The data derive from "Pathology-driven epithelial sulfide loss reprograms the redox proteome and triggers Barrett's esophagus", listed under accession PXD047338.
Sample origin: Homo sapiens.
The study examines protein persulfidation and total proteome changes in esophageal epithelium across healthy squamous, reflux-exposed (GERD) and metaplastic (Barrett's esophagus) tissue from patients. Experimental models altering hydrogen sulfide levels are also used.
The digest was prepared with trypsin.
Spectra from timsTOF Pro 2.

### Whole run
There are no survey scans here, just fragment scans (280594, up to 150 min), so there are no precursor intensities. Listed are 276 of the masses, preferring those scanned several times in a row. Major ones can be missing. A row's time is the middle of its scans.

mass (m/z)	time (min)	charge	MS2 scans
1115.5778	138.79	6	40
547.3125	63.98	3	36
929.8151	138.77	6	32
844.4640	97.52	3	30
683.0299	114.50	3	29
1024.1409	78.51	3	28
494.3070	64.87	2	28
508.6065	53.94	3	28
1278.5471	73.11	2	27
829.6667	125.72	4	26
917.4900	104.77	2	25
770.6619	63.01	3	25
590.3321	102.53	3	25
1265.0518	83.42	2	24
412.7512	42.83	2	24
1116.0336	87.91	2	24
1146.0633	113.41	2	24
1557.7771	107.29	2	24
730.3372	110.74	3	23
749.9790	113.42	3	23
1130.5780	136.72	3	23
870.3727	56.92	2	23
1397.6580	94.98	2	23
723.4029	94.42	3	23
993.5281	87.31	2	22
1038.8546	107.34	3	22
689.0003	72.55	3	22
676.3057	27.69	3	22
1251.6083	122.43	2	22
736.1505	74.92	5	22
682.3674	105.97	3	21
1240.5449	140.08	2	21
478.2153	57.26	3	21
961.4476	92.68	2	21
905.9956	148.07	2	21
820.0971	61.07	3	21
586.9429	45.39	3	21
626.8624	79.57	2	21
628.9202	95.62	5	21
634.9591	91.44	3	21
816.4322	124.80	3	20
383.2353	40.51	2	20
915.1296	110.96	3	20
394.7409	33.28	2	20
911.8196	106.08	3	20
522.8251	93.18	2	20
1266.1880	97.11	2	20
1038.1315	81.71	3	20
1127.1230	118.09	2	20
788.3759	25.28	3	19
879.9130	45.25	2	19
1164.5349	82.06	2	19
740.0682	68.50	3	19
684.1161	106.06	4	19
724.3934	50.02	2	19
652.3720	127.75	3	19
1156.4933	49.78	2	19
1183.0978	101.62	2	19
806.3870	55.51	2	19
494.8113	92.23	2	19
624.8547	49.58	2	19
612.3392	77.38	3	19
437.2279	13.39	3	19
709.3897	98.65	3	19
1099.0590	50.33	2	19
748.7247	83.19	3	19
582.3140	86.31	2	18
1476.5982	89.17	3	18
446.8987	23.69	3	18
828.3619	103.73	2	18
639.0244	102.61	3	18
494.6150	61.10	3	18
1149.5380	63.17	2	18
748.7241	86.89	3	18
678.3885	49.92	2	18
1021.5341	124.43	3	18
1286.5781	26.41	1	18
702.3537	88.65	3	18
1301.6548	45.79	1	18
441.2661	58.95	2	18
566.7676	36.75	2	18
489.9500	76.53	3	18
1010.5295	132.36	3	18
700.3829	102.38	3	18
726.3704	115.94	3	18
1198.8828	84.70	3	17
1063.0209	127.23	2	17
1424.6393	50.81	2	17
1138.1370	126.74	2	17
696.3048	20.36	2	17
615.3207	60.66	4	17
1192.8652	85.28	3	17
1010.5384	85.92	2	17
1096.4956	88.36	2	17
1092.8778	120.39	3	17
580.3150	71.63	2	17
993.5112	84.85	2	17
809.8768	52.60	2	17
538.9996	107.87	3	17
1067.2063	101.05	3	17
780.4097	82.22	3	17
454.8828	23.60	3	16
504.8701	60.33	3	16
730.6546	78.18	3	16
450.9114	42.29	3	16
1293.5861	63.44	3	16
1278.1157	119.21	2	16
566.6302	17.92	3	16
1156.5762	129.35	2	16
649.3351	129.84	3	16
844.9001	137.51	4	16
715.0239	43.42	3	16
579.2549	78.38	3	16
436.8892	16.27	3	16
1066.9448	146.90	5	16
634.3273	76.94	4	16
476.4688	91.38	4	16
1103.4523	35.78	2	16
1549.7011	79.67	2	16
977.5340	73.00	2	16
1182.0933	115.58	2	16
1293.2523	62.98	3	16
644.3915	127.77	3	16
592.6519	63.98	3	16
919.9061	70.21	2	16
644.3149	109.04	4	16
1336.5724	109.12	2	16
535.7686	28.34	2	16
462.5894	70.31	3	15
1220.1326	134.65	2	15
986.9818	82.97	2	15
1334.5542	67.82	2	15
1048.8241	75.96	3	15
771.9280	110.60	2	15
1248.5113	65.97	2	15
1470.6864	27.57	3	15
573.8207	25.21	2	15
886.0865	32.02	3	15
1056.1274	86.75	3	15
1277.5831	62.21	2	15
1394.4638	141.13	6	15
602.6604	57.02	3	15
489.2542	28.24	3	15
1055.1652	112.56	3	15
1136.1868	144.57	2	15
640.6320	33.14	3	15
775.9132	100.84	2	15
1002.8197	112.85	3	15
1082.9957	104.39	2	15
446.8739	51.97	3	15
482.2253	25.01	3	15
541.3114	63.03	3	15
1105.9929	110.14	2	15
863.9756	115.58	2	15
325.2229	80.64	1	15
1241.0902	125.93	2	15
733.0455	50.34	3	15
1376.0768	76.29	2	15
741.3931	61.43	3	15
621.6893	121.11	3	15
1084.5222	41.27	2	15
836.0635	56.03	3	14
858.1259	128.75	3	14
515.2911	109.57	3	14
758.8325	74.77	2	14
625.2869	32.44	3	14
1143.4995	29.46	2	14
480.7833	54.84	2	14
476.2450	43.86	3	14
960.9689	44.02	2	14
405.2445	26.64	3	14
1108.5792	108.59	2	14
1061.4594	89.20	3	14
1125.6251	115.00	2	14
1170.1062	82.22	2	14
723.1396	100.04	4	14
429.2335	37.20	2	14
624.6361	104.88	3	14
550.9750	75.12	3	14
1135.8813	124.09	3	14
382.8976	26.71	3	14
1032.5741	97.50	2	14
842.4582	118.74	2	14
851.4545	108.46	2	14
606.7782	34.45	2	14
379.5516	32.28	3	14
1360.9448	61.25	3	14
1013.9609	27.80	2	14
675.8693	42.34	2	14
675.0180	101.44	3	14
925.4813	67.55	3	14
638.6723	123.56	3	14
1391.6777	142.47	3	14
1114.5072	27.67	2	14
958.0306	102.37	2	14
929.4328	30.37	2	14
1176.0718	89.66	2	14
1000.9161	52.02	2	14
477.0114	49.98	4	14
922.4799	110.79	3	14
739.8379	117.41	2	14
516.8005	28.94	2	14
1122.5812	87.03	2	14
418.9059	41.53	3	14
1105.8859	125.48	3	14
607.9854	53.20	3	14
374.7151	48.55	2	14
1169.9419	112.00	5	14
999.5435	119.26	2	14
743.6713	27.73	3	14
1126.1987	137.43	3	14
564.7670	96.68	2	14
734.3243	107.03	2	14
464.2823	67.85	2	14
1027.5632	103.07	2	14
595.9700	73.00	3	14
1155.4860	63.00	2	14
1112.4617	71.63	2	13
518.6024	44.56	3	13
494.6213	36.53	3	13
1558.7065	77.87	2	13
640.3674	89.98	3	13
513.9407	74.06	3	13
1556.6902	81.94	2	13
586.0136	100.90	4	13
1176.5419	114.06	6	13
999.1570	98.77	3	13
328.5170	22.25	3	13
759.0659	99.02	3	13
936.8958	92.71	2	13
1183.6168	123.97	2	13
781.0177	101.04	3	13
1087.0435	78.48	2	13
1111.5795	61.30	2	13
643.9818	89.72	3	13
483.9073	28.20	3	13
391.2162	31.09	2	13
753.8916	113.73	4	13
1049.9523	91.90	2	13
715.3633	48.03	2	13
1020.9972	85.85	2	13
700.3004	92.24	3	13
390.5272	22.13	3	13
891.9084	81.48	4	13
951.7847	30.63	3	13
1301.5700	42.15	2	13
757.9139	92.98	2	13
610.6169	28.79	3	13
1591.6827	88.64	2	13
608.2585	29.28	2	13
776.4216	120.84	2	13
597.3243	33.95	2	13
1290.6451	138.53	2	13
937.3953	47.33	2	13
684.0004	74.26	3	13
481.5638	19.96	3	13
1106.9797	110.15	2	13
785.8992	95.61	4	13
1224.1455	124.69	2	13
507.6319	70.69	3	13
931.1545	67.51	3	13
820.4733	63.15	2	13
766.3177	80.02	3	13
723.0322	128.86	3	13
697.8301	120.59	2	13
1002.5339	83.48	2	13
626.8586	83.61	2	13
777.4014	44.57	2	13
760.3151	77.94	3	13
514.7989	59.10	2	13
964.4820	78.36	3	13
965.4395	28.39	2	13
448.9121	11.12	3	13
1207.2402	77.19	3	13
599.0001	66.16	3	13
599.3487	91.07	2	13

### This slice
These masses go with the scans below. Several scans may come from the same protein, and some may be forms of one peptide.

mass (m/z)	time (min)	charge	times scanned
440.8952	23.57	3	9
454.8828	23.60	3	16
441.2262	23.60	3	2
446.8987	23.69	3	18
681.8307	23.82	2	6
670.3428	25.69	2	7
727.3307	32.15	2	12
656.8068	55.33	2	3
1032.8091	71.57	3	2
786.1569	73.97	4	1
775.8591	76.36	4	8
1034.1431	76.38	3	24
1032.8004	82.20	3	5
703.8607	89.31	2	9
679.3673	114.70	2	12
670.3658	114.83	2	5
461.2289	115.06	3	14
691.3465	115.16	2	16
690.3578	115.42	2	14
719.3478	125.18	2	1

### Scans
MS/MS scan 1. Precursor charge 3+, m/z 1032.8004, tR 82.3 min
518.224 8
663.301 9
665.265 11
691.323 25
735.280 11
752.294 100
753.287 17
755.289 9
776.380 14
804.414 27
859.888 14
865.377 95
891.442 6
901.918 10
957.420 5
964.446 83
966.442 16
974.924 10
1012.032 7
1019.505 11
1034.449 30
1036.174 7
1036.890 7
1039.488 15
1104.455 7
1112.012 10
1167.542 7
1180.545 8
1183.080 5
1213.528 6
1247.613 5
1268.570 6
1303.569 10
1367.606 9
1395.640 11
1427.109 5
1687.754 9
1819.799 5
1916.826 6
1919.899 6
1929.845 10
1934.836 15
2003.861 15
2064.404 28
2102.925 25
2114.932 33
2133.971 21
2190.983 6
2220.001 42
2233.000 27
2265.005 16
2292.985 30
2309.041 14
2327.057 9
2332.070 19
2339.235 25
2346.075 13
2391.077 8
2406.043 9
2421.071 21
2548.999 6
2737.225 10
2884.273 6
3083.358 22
Match: VLYDAELSQMQTHVSDTS[Formyl]VVLSM[Oxidation]DNNR (outside chance, 10%) / VLYDAELSQMQTHVS[Formyl]DTSVVLSM[Oxidation]DNNR (outside chance, 10%) / VLYDAELSQMQTHVSDT[Formyl]SVVLSM[Oxidation]DNNR (outside chance, 10%) / VLYDAELSQMQT[Formyl]HVSDTSVVLSM[Oxidation]DNNR (outside chance, 10%)
The peaks do not settle the modification site.
Peak identities, assuming the first:
y4: 518.224
y5: 665.265
b6: 691.323
y6-NH3: 735.280
y6: 752.294
b7: 804.414
y7: 865.377
b8: 891.442
y8: 964.446
b9: 1019.505
y18²⁺: 1039.488
y23²⁺: 1303.569
b25-H2O²⁺: 1395.640
y17-NH3: 1929.845
b19-H2O: 2114.932
y20: 2292.985
y21: 2406.043
y25: 2884.273

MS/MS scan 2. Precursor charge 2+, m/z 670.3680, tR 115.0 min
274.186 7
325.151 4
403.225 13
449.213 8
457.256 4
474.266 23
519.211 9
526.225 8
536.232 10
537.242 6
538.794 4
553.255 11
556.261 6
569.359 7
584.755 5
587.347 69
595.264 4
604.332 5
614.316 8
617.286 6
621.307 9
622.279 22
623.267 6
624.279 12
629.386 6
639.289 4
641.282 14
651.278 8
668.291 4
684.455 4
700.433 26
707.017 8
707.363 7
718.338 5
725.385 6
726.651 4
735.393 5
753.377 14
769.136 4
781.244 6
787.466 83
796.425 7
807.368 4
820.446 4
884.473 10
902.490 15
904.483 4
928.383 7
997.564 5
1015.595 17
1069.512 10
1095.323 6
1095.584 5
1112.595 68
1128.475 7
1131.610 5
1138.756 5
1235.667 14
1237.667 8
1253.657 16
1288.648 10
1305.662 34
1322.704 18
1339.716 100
Match: NLD[Dehydrated]LDSIIAEVR (favoured, 80%) / NLDLD[Dehydrated]SIIAEVR (outside chance, 5%)
The peaks do not settle the modification site.
Peak identities, assuming the first:
y2: 274.186
b3: 325.151
y3: 403.225
y4: 474.266
b5-NH3: 536.232
b5: 553.255
y5: 587.347
y11-H2O²⁺: 604.332
b6-H2O: 622.279
b6-NH3: 623.267
y6: 700.433
a7: 725.385
b7: 753.377
y7: 787.466
y8-H2O: 884.473
y8: 902.490
y9-H2O: 997.564
y10: 1112.595
p: 1339.716

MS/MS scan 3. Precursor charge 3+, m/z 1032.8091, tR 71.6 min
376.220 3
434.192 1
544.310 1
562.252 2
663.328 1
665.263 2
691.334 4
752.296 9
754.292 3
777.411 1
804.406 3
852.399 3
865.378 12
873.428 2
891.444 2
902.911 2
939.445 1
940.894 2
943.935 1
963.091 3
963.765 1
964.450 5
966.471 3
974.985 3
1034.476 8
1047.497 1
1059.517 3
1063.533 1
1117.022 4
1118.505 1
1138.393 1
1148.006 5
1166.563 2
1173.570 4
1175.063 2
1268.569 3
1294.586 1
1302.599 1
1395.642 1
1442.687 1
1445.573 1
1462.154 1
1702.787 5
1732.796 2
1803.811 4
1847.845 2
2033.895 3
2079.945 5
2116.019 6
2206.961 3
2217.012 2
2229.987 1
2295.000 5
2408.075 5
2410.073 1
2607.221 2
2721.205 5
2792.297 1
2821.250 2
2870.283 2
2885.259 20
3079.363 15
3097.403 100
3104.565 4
Match: VLYDAELSQMQTHVSDTS[Formyl]VVLSM[Oxidation]DNNR (outside chance, 15%) / VLYDAELSQMQTHVSDT[Formyl]SVVLSM[Oxidation]DNNR (outside chance, 10%) / VLYDAELSQMQTHVS[Formyl]DTSVVLSM[Oxidation]DNNR (outside chance, 5%) / VLYDAELSQMQT[Formyl]HVSDTSVVLSM[Oxidation]DNNR (outside chance, 5%)
The peaks do not settle the modification site.
Peak identities, assuming the first:
b3: 376.220
a6: 663.328
y5: 665.263
b6: 691.334
y6: 752.296
b7: 804.406
y7: 865.378
b8-H2O: 873.428
b8: 891.444
y8: 964.450
y9: 1063.533
y23-H2O²⁺: 1294.586
b25-H2O²⁺: 1395.642
b15: 1702.787
b18: 2033.895
y24: 2721.205

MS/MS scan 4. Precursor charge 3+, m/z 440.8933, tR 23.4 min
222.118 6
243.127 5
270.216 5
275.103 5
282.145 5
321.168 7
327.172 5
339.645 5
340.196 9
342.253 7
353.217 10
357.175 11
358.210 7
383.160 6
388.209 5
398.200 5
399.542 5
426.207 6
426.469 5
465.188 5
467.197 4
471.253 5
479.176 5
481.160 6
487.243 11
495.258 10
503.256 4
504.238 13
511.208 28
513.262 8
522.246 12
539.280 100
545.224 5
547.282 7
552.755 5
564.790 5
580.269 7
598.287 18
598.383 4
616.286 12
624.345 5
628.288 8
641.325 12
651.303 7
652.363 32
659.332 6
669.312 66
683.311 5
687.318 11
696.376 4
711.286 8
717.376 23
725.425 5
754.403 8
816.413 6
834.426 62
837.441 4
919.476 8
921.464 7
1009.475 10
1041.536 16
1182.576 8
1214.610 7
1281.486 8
Match: SKAEAE[Dehydrated]ALYQTK (outside chance, 25%) / SKAE[Dehydrated]AEALYQTK (outside chance, 5%) / S[Dehydrated]KAEAEALYQTK (outside chance, 5%)
The peaks do not settle the modification site.
Peak identities, assuming the first:
y3-H2O: 358.210
b4-H2O: 398.200
b5: 487.243
y4-NH3: 522.246
y4: 539.280
b6-H2O: 580.269
b6: 598.287
b7-H2O: 651.303
y5: 652.363
b7: 669.312
y7-H2O: 816.413
y7: 834.426

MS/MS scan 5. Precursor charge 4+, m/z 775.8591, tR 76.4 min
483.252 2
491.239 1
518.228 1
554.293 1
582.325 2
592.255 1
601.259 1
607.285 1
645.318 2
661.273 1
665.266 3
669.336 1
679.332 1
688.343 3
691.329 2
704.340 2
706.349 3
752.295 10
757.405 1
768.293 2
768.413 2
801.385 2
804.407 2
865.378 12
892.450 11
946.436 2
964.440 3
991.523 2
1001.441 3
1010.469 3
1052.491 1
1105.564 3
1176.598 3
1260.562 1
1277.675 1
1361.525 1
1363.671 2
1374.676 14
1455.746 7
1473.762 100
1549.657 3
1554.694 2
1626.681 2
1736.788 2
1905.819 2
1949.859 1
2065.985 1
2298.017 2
Match: VLYDAELSQM[Dioxidation]QTHVSDTSVVLSM[Oxidation]DNNR (outside chance, 35%)
Peak identities:
b4: 491.239
y4: 518.228
y5: 665.266
b6: 691.329
y6: 752.295
y7-CH4SO: 801.385
b7: 804.407
y7: 865.378
y8-H2O: 946.436
y8: 964.440

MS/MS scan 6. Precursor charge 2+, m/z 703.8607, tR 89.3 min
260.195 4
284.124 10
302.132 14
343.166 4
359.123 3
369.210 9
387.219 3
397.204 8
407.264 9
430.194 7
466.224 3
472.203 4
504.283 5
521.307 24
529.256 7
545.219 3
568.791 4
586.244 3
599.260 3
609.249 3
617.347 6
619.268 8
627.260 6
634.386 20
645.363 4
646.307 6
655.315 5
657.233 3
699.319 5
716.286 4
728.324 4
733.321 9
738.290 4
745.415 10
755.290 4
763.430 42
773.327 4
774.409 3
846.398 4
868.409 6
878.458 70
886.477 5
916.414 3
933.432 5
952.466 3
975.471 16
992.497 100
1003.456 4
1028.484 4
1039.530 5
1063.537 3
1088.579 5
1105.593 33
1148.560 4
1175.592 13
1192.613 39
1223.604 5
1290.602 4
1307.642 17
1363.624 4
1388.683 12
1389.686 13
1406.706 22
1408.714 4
Match: VDSLNDEINFLK (secure, 99%)
Peak identities:
y2: 260.195
b3-H2O: 284.124
b3: 302.132
b4-H2O: 397.204
y3: 407.264
DSLN internal: 430.194
LNDE internal: 472.203
y4-NH3: 504.283
y4: 521.307
b5: 529.256
b6-NH3: 627.260
y5: 634.386
y6-H2O: 745.415
y6: 763.430
b7: 773.327
b8-H2O: 868.409
y7: 878.458
y8-NH3: 975.471
y8: 992.497
y9: 1105.593
y10-NH3: 1175.592
y10: 1192.613
y11-NH3: 1290.602
y11: 1307.642
p: 1406.706

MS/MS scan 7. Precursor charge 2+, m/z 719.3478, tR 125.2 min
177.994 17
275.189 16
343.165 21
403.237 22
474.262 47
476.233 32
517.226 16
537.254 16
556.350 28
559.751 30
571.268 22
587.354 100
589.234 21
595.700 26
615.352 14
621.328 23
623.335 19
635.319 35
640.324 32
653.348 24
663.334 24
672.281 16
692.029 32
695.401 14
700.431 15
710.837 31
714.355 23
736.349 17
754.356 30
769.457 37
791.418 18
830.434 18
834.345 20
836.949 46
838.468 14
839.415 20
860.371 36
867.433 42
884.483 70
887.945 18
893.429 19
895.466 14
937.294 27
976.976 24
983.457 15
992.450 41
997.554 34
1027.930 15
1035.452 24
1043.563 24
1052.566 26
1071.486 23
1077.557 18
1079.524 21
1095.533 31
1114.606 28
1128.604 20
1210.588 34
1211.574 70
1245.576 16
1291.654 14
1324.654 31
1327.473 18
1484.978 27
Match: NLDLDS[Phospho]IIAEVR (secure, 99%)
Peak identities:
b3: 343.165
y3: 403.237
y4: 474.262
b5: 571.268
y5: 587.354
y6: 700.431
p-NH3²⁺: 710.837
y7-H3PO4: 769.457
y7: 867.433
y8-H3PO4: 884.483
y9-H3PO4: 997.554
y9: 1095.533
y10: 1210.588
b11-H2O: 1245.576

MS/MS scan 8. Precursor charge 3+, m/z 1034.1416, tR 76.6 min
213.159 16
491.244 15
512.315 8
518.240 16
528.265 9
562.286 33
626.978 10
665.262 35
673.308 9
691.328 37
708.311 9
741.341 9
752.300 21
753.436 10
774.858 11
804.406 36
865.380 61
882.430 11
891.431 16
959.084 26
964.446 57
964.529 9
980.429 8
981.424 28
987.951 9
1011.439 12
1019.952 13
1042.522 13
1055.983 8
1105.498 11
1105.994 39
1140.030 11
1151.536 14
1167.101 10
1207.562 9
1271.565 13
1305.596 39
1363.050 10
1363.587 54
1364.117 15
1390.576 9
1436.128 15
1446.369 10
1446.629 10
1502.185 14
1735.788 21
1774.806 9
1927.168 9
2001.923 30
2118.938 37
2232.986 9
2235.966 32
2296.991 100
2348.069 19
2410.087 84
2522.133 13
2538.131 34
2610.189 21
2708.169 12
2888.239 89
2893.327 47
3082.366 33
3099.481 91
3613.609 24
Match: VLYDAELSQM[Dioxidation]QTHVSDTSVVLSM[Oxidation]DNNR (outside chance, 35%)
Peak identities:
b2: 213.159
b4: 491.244
y4: 518.240
b5: 562.286
y5: 665.262
b6-H2O: 673.308
b6: 691.328
y6: 752.300
b13²⁺: 774.858
b7: 804.406
y7: 865.380
b8: 891.431
y8: 964.446
y19²⁺: 1105.498
y23²⁺: 1305.596
y25-NH3²⁺: 1436.128
b19-H2O: 2118.938
y20: 2296.991
y21: 2410.087
y22-NH3: 2522.133
y23: 2610.189
y24-NH3: 2708.169
y25: 2888.239

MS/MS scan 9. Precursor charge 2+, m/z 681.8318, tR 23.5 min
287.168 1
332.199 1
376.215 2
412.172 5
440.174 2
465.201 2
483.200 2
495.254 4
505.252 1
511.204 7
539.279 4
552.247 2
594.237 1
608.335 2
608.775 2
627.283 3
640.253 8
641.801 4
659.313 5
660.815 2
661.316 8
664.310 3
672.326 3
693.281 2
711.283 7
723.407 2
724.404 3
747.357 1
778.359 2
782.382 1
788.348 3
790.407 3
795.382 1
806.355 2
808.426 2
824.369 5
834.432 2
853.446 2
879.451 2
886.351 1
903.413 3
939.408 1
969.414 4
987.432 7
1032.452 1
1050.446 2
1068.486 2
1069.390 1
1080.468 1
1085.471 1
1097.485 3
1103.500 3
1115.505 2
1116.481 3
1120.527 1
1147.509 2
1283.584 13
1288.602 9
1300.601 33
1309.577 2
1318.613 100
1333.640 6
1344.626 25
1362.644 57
Match: SKAEAEALYQTK with an aluminium ion in place of three protons (+23.958 Da) (unlocalised) (probable, 90%)
Peak identities:
b3: 287.168
y3: 376.215
a4: 412.172
b4: 440.174
b5: 511.204
y4: 539.279
b11²⁺: 608.775
b6: 640.253
b7-H2O: 693.281
b7: 711.283
y6: 723.407
b8-H2O: 806.355
b8: 824.369
y7-H2O: 834.432
b9-H2O: 969.414
b9: 987.432
b10-H2O: 1097.485
b10: 1115.505
y10: 1147.509
p: 1362.644

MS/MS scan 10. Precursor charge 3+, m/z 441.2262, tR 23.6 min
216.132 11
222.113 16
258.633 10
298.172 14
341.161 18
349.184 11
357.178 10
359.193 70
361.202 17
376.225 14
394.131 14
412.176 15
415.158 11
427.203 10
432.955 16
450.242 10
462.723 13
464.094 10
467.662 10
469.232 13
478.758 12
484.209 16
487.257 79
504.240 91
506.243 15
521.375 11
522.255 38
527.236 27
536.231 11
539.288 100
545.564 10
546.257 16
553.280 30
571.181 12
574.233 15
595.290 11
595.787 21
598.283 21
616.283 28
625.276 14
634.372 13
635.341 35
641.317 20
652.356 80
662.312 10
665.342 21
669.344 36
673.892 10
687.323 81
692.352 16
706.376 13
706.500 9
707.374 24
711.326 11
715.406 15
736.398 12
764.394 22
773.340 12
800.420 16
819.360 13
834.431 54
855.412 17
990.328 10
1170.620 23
Match: SKAEAEALYQ[Ammonia-loss]TK (favoured, 65%)
Peak identities:
b2: 216.132
y3: 359.193
b5-H2O: 469.232
b5: 487.257
y4-H2O: 504.240
y4: 522.255
b6-H2O: 598.283
b6: 616.283
y5: 635.341
b7: 687.323
y6: 706.376
b8: 800.420

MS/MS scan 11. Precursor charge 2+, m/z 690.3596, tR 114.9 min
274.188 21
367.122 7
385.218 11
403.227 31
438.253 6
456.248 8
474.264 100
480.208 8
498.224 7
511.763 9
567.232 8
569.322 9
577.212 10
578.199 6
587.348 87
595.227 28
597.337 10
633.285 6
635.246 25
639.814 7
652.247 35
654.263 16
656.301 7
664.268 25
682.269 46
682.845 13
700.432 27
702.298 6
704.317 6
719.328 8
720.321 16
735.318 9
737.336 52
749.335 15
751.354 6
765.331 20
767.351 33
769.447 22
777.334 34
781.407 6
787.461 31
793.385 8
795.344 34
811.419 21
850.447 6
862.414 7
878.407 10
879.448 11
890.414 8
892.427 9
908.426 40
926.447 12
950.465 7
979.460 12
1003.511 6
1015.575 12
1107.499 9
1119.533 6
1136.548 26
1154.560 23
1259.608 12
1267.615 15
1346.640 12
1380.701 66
Compared with scan 7, the neutral mass is about 57.98 Da lighter. The peaks in common include that scan's y3, y4, y5 and y6.
Match: NLDLDSIIAEVR plus a sodium ion in place of a proton (+21.982 Da), site not determined (probable, 90%)
Peak identities:
y2: 274.188
y3-H2O: 385.218
y3: 403.227
y4-H2O: 456.248
y4: 474.264
y5: 587.348
y6: 700.432
y7-H2O: 769.447
y7: 787.461
y9: 1015.575

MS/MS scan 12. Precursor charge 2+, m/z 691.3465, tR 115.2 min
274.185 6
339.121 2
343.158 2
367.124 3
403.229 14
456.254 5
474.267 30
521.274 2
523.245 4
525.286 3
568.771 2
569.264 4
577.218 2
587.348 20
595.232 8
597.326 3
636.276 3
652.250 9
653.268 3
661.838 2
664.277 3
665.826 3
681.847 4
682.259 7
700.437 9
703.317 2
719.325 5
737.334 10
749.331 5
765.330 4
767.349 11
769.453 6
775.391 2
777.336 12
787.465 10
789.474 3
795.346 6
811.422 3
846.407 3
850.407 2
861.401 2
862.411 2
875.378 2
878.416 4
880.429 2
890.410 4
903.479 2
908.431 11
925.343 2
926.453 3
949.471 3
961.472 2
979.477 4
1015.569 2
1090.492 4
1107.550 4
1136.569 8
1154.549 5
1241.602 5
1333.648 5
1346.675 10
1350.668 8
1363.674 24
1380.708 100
Compared with scan 11, the neutral mass is about 1.97 Da heavier. The peaks in common include scan 11's y2, y3, y4, y5, y6, y7 and y9.
Match: NLDLDSIIAEVR, carrying an aluminium ion in place of three protons (+23.958 Da) at an undetermined site (probable, 90%)
Peak identities:
y2: 274.185
a3: 339.121
b3: 367.124
y3: 403.229
y4-H2O: 456.254
y4: 474.267
y10-H2O²⁺: 568.771
y10-NH3²⁺: 569.264
b5-H2O: 577.218
y5: 587.348
b5: 595.232
b6: 682.259
y6: 700.437
a7: 767.349
y7-H2O: 769.453
b7-H2O: 777.336
y7: 787.465
b7: 795.346
a8: 880.429
b8-H2O: 890.410
b8: 908.431
b9-H2O: 961.472
b9: 979.477
y9: 1015.569
b10-H2O: 1090.492
y10-H2O: 1136.569
y10: 1154.549

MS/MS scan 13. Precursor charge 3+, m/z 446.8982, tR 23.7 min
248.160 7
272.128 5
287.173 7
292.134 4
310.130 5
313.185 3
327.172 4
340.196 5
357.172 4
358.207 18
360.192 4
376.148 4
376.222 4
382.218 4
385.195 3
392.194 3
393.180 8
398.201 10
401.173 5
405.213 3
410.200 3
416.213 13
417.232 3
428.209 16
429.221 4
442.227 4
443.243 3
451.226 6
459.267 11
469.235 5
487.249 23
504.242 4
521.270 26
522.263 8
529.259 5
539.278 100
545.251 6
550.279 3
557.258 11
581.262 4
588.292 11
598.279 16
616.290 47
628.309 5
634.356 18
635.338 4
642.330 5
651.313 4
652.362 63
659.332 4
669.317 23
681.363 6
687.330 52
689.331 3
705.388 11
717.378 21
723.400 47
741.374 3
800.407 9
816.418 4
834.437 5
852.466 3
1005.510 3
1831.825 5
Compared with scan 9, this peptide measures about 23.98 Da lighter. The peaks in common include that scan's b3, y3, y4 and y6. Shifted by that mass: scan 9's b6 to 616.290, b8 to 800.407.
Match: SKAEAEALYQTK (secure, 99%)
Peak identities:
y2: 248.160
b3: 287.173
y3-H2O: 358.207
y3: 376.222
b8-NH3²⁺: 392.194
b4-H2O: 398.201
LYQ internal: 405.213
b4: 416.213
b5-H2O: 469.235
b5: 487.249
y4-H2O: 521.270
y4-NH3: 522.263
y4: 539.278
a6: 588.292
b6-H2O: 598.279
b6: 616.290
y5-H2O: 634.356
y5-NH3: 635.338
y5: 652.362
a7: 659.332
b7-H2O: 669.317
b7: 687.330
y6-H2O: 705.388
y6: 723.400
b8: 800.407
y7-H2O: 834.437

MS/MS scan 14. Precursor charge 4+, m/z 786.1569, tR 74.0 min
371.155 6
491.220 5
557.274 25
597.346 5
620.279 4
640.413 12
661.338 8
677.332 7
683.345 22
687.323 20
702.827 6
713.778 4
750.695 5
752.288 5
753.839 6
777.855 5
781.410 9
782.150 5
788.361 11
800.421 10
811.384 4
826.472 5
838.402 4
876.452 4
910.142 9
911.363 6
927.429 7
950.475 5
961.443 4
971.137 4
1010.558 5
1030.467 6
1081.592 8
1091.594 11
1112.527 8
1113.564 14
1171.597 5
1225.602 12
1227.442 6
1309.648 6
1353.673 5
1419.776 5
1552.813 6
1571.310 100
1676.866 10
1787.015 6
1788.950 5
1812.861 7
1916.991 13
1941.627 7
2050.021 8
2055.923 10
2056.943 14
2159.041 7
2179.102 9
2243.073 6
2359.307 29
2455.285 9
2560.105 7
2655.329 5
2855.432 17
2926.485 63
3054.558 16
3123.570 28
Compared with scan 13, the neutral mass is about 1802.93 Da heavier. Recurring here: scan 13's b7 and b8. Moved by the same mass: scan 13's y3 to 2179.102 (y19 here), y5 to 2455.285 (y21 here).
Match: SKAEAEALYQTKVQQLQISVDQHGDNLK (probable, 90%)
Peak identities:
y12²⁺: 677.332
y6: 683.345
b7: 687.323
y20³⁺: 781.410
b8: 800.421
b17-NH3²⁺: 950.475
y10: 1112.527
y20²⁺: 1171.597
y11: 1225.602
y12: 1353.673
b13: 1419.776
p²⁺: 1571.310
b16: 1788.950
b17: 1916.991
y19: 2179.102
y21: 2455.285
y23: 2655.329
y25: 2855.432
y26: 2926.485
y27: 3054.558

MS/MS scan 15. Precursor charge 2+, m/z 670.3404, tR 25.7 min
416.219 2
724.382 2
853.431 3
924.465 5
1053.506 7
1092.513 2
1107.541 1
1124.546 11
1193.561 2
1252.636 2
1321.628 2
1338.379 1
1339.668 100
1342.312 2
Against scan 14, this peptide measures about 1801.93 Da lighter. Shifted by that mass: scan 14's y25 to 1053.506 (y9 here), y26 to 1124.546 (y10 here), y27 to 1252.636 (y11 here).
Match: SKAEAEALYQ[Deamidated]TK (probable, 95%)
Peak identities:
b4: 416.219
y6: 724.382
y7: 853.431
y8: 924.465
y9: 1053.506
b10: 1092.513
y10: 1124.546
b11: 1193.561
y11: 1252.636
p: 1339.668

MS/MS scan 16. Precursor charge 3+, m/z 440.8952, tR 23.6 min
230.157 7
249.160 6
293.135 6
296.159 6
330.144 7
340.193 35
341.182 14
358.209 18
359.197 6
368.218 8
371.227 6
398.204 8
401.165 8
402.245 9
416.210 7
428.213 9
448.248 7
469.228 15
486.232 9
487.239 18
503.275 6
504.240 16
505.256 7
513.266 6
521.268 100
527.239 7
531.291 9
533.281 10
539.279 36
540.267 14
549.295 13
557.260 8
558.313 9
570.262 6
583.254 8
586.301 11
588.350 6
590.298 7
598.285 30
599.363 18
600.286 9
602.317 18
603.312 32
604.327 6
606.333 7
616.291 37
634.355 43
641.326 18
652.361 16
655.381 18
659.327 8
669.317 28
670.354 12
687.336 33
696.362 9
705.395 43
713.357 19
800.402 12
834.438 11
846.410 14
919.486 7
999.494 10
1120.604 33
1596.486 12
Compared with scan 13, this peptide measures about 18.01 Da lighter. The peaks in common include that scan's b4, b6, b7 and b8. Shifted by that mass: scan 13's y3 to 358.209, y4 to 521.268, y5 to 634.355, y6 to 705.395.
Match: SKAEAEALYQT[Dehydrated]K (probable, 90%)
Peak identities:
y3-H2O: 340.193
y3-NH3: 341.182
y3: 358.209
b4-H2O: 398.204
AEAE internal: 401.165
b4: 416.210
y4-NH3: 504.240
y4: 521.268
b6-H2O: 598.285
b6: 616.291
y5: 634.355
b7-H2O: 669.317
b7: 687.336
y6: 705.395
b8: 800.402
y7: 834.438

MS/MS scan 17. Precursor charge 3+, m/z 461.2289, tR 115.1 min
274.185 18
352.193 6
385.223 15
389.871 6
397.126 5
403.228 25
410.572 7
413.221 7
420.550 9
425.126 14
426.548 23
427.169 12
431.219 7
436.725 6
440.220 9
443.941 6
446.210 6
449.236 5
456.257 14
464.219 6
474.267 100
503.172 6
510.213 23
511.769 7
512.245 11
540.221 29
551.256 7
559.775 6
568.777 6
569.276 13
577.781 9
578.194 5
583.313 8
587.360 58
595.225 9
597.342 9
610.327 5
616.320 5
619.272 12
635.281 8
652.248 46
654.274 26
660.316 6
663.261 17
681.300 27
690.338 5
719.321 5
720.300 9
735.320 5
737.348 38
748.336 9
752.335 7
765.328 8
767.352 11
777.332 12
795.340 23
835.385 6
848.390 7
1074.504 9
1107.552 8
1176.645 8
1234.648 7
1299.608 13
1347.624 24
Same neutral mass as scan 12, at another charge and at about the same time. Recurring here: that scan's b5, b7, y2, y3 and y4.
Match: NLDLDSIIAEVR, carrying an aluminium ion in place of three protons (+23.958 Da) at an undetermined site (probable, 90%)
Peak identities:
y2: 274.185
y3: 403.228
y4-H2O: 456.257
y4: 474.267
y10-H2O²⁺: 568.777
y10²⁺: 577.781
b5-NH3: 578.194
b5: 595.225
b7-H2O: 777.332
b7: 795.340

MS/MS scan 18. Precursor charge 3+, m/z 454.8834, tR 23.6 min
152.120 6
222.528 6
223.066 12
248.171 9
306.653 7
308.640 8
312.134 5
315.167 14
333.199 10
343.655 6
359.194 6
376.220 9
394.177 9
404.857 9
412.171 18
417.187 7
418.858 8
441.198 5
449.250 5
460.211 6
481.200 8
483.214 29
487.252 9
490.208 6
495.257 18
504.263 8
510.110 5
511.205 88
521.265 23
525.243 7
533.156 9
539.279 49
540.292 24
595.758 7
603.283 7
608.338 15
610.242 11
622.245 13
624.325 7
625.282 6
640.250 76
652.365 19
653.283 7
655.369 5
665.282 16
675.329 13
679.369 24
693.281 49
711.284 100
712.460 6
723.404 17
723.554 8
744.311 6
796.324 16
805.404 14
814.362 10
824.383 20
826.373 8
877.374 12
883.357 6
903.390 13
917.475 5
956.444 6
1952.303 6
Match: SKAEAEALYQTK, carrying an aluminium ion in place of three protons (+23.958 Da) at an undetermined site (uncertain, 40%)
Peak identities:
y3-NH3: 359.194
y3: 376.220
b5: 487.252
y4-H2O: 521.265
y4: 539.279
b6-H2O: 622.245
b6: 640.250
y5: 652.365
b7-H2O: 693.281
b7: 711.284
y6: 723.404
b8: 824.383

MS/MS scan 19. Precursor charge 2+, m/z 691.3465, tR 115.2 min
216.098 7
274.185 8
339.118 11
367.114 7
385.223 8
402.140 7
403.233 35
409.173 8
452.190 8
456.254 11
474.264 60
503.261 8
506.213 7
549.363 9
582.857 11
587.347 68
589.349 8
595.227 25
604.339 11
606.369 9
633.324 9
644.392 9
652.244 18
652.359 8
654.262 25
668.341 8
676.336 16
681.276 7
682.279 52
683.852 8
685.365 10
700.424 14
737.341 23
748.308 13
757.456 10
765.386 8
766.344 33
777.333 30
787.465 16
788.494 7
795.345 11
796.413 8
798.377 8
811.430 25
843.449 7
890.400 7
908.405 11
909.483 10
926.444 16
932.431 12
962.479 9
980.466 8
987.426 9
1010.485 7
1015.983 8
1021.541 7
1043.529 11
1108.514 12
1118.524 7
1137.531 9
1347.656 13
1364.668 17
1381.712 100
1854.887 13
Same precursor as scan 12 and at about the same time. A modification may sit on another residue here, which would move the fragments between the two sites. Recurring here: scan 12's b5, b7, y2, y3, y4, y5, y6 and y7.
Match: NLDLDSIIAEVR + an aluminium ion in place of three protons (+23.958 Da) (site open) (probable, 90%)
Peak identities:
y2: 274.185
y3-H2O: 385.223
y3: 403.233
y4-H2O: 456.254
y4: 474.264
y5: 587.347
b5: 595.227
y6: 700.424
b7-H2O: 777.333
y7: 787.465
b7: 795.345
b8-H2O: 890.400
y8: 926.444
y9-H2O: 1021.541
b10: 1108.514
y10-NH3: 1137.531

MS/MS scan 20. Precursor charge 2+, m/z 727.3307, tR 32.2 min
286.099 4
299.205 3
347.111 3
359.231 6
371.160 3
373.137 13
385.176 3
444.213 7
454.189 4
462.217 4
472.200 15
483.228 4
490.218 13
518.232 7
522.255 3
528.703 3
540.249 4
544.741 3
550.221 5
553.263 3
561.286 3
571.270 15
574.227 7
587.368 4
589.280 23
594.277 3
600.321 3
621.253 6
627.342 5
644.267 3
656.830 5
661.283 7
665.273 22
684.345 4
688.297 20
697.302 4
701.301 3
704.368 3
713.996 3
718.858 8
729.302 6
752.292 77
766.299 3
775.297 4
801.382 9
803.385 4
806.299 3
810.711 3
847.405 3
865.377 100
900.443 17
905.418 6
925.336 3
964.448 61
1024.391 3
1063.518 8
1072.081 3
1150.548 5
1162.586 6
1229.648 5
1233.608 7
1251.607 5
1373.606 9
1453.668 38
Match: SDTSVVLSM[Oxidation]DNNR (secure, 99%)
Peak identities:
b3-H2O: 286.099
b4-H2O: 373.137
a5: 462.217
b5-H2O: 472.200
b5: 490.218
y4: 518.232
a6: 561.286
b6-H2O: 571.270
b6: 589.280
y5: 665.273
b7-H2O: 684.345
y6-CH4SO: 688.297
y6: 752.292
y7-CH4SO: 801.382
y7: 865.377
y8: 964.448
y9: 1063.518
y10: 1150.548
y11-H2O: 1233.608
y11: 1251.607

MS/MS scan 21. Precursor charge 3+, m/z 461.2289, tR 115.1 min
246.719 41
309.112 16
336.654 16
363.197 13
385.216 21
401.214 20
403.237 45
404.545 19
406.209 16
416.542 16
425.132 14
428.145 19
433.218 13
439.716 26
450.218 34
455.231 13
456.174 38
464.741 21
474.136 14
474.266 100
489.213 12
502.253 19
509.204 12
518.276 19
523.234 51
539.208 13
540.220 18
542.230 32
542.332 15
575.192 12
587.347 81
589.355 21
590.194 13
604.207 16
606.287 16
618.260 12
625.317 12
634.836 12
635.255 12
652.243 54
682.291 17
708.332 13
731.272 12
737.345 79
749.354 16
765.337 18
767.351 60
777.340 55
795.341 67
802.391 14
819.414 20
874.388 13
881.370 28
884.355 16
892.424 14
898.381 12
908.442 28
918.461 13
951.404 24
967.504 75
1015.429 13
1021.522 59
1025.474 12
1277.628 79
The same neutral mass and time as scan 12, whose b7, b8, y3, y4 and y5 are here too. So this is probably the same peptide, though this scan can't settle it alone.
Match: no confident match

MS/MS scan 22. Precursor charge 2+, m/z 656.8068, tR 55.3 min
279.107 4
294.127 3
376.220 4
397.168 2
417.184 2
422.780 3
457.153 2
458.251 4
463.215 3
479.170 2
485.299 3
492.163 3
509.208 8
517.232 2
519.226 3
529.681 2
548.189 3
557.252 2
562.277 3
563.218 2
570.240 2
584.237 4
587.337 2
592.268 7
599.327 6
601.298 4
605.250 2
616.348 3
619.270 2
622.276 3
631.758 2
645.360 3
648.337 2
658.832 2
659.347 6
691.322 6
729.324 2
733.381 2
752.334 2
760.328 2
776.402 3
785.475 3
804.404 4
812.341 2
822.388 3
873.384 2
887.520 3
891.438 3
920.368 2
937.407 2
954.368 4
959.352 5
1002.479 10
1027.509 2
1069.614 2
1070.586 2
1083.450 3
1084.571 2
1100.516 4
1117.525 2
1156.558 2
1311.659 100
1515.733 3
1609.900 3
Match: VLYDAELSQM[Oxidation]Q (secure, 99%)
Peak identities:
b3: 376.220
y4-NH3: 492.163
y4: 509.208
b5: 562.277
y5-NH3: 605.250
y5: 622.276
b6: 691.322
b7: 804.404
y8-CH4SO: 873.384
b8: 891.438
y8-NH3: 920.368
y8: 937.407
b9-NH3: 1002.479
y9-NH3: 1083.450

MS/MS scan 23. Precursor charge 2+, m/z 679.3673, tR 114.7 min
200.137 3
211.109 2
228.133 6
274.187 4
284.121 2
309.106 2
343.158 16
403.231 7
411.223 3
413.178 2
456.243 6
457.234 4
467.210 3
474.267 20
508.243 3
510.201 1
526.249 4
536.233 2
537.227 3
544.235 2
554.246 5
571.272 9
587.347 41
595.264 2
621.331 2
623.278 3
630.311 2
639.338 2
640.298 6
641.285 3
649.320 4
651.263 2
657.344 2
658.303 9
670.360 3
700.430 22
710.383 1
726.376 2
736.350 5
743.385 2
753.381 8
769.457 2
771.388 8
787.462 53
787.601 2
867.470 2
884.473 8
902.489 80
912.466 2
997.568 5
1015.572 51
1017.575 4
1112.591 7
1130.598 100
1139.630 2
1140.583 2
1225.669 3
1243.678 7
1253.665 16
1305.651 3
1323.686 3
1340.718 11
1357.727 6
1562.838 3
Compared with scan 11, the neutral mass is about 21.98 Da lighter. Shared peaks include that scan's y2, y3, y4, y5, y6, y7 and y9.
Match: NLDLDSIIAEVR (secure, 99%)
Peak identities:
a2: 200.137
b2-NH3: 211.109
b2: 228.133
y2: 274.187
b3: 343.158
y3: 403.231
b4: 456.243
y4-NH3: 457.234
y4: 474.267
b5-NH3: 554.246
b5: 571.272
y5: 587.347
b6-H2O: 640.298
b6-NH3: 641.285
b6: 658.303
p-H2O²⁺: 670.360
y6: 700.430
a7: 743.385
b7-H2O: 753.381
y7-H2O: 769.457
b7: 771.388
y7: 787.462
b8: 884.473
y8: 902.489
y9-H2O: 997.568
y9: 1015.572
y10-H2O: 1112.591
y10: 1130.598
y11-H2O: 1225.669
y11: 1243.678
p: 1357.727

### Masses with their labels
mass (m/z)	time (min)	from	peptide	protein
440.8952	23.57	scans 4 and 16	SKAEAEALYQT[Dehydrated]K	KRT4 (or a close relative), a contaminant
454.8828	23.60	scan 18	SKAEAEALYQTK with an aluminium ion in place of three protons (+23.958 Da); the site is not settled (only a guess)	KRT4 (or a close relative), a contaminant, if the peptide is right
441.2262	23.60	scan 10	SKAEAEALYQ[Ammonia-loss]TK (uncertain)	KRT4 (or a close relative), a contaminant, if the peptide is right
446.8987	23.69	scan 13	SKAEAEALYQTK	KRT4 (or a close relative), a contaminant
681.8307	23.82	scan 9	SKAEAEALYQTK, carrying an aluminium ion in place of three protons (+23.958 Da) at an undetermined site	KRT4 (or a close relative), a contaminant
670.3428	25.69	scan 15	SKAEAEALYQ[Deamidated]TK	KRT4 (or a close relative), a contaminant
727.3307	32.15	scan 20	SDTSVVLSM[Oxidation]DNNR	KRT4 (or a close relative), a contaminant
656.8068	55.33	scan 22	VLYDAELSQM[Oxidation]Q	KRT4 (or a close relative), a contaminant
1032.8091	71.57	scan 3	VLYDAELSQMQTHVSDTS[Formyl]VVLSM[Oxidation]DNNR (only a guess)	KRT4 (or a close relative), a contaminant, if the peptide is right
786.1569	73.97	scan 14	SKAEAEALYQTKVQQLQISVDQHGDNLK	KRT4 (or a close relative), a contaminant
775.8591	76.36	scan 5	VLYDAELSQM[Dioxidation]QTHVSDTSVVLSM[Oxidation]DNNR (only a guess)	KRT4 (or a close relative), a contaminant, if the peptide is right
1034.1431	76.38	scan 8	VLYDAELSQM[Dioxidation]QTHVSDTSVVLSM[Oxidation]DNNR (only a guess)	KRT4 (or a close relative), a contaminant, if the peptide is right
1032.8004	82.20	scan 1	VLYDAELSQMQTHVSDTS[Formyl]VVLSM[Oxidation]DNNR (only a guess)	KRT4 (or a close relative), a contaminant, if the peptide is right
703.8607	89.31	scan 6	VDSLNDEINFLK	KRT4 (or a close relative), a contaminant
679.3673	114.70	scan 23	NLDLDSIIAEVR	KRT4 (or a close relative), a contaminant
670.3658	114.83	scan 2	NLD[Dehydrated]LDSIIAEVR (site uncertain)	KRT4 (or a close relative), a contaminant
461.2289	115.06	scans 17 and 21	NLDLDSIIAEVR with an aluminium ion in place of three protons (+23.958 Da) (unlocalised)	KRT4 (or a close relative), a contaminant
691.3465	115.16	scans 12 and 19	NLDLDSIIAEVR + an aluminium ion in place of three protons (+23.958 Da) (site open)	KRT4 (or a close relative), a contaminant
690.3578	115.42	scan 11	NLDLDSIIAEVR and a sodium ion in place of a proton (+21.982 Da), position not fixed by the fragments	KRT4 (or a close relative), a contaminant
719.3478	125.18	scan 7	NLDLDS[Phospho]IIAEVR	KRT4 (or a close relative), a contaminant

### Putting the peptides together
- Scans 2, 6, 7, 9, 11, 12, 13, 14, 15, 16, 17, 19, 20, 22 and 23: 6 peptides of Keratin, type II cytoskeletal 4 (KRT4, P19013), a common contaminant. These scans cover residues 262-284, 288-312 and 322-349 of its 520 residues. 3 of the peptides could also come from a close relative. Scans 1, 3, 4, 5, 8, 10 and 18 may belong here too.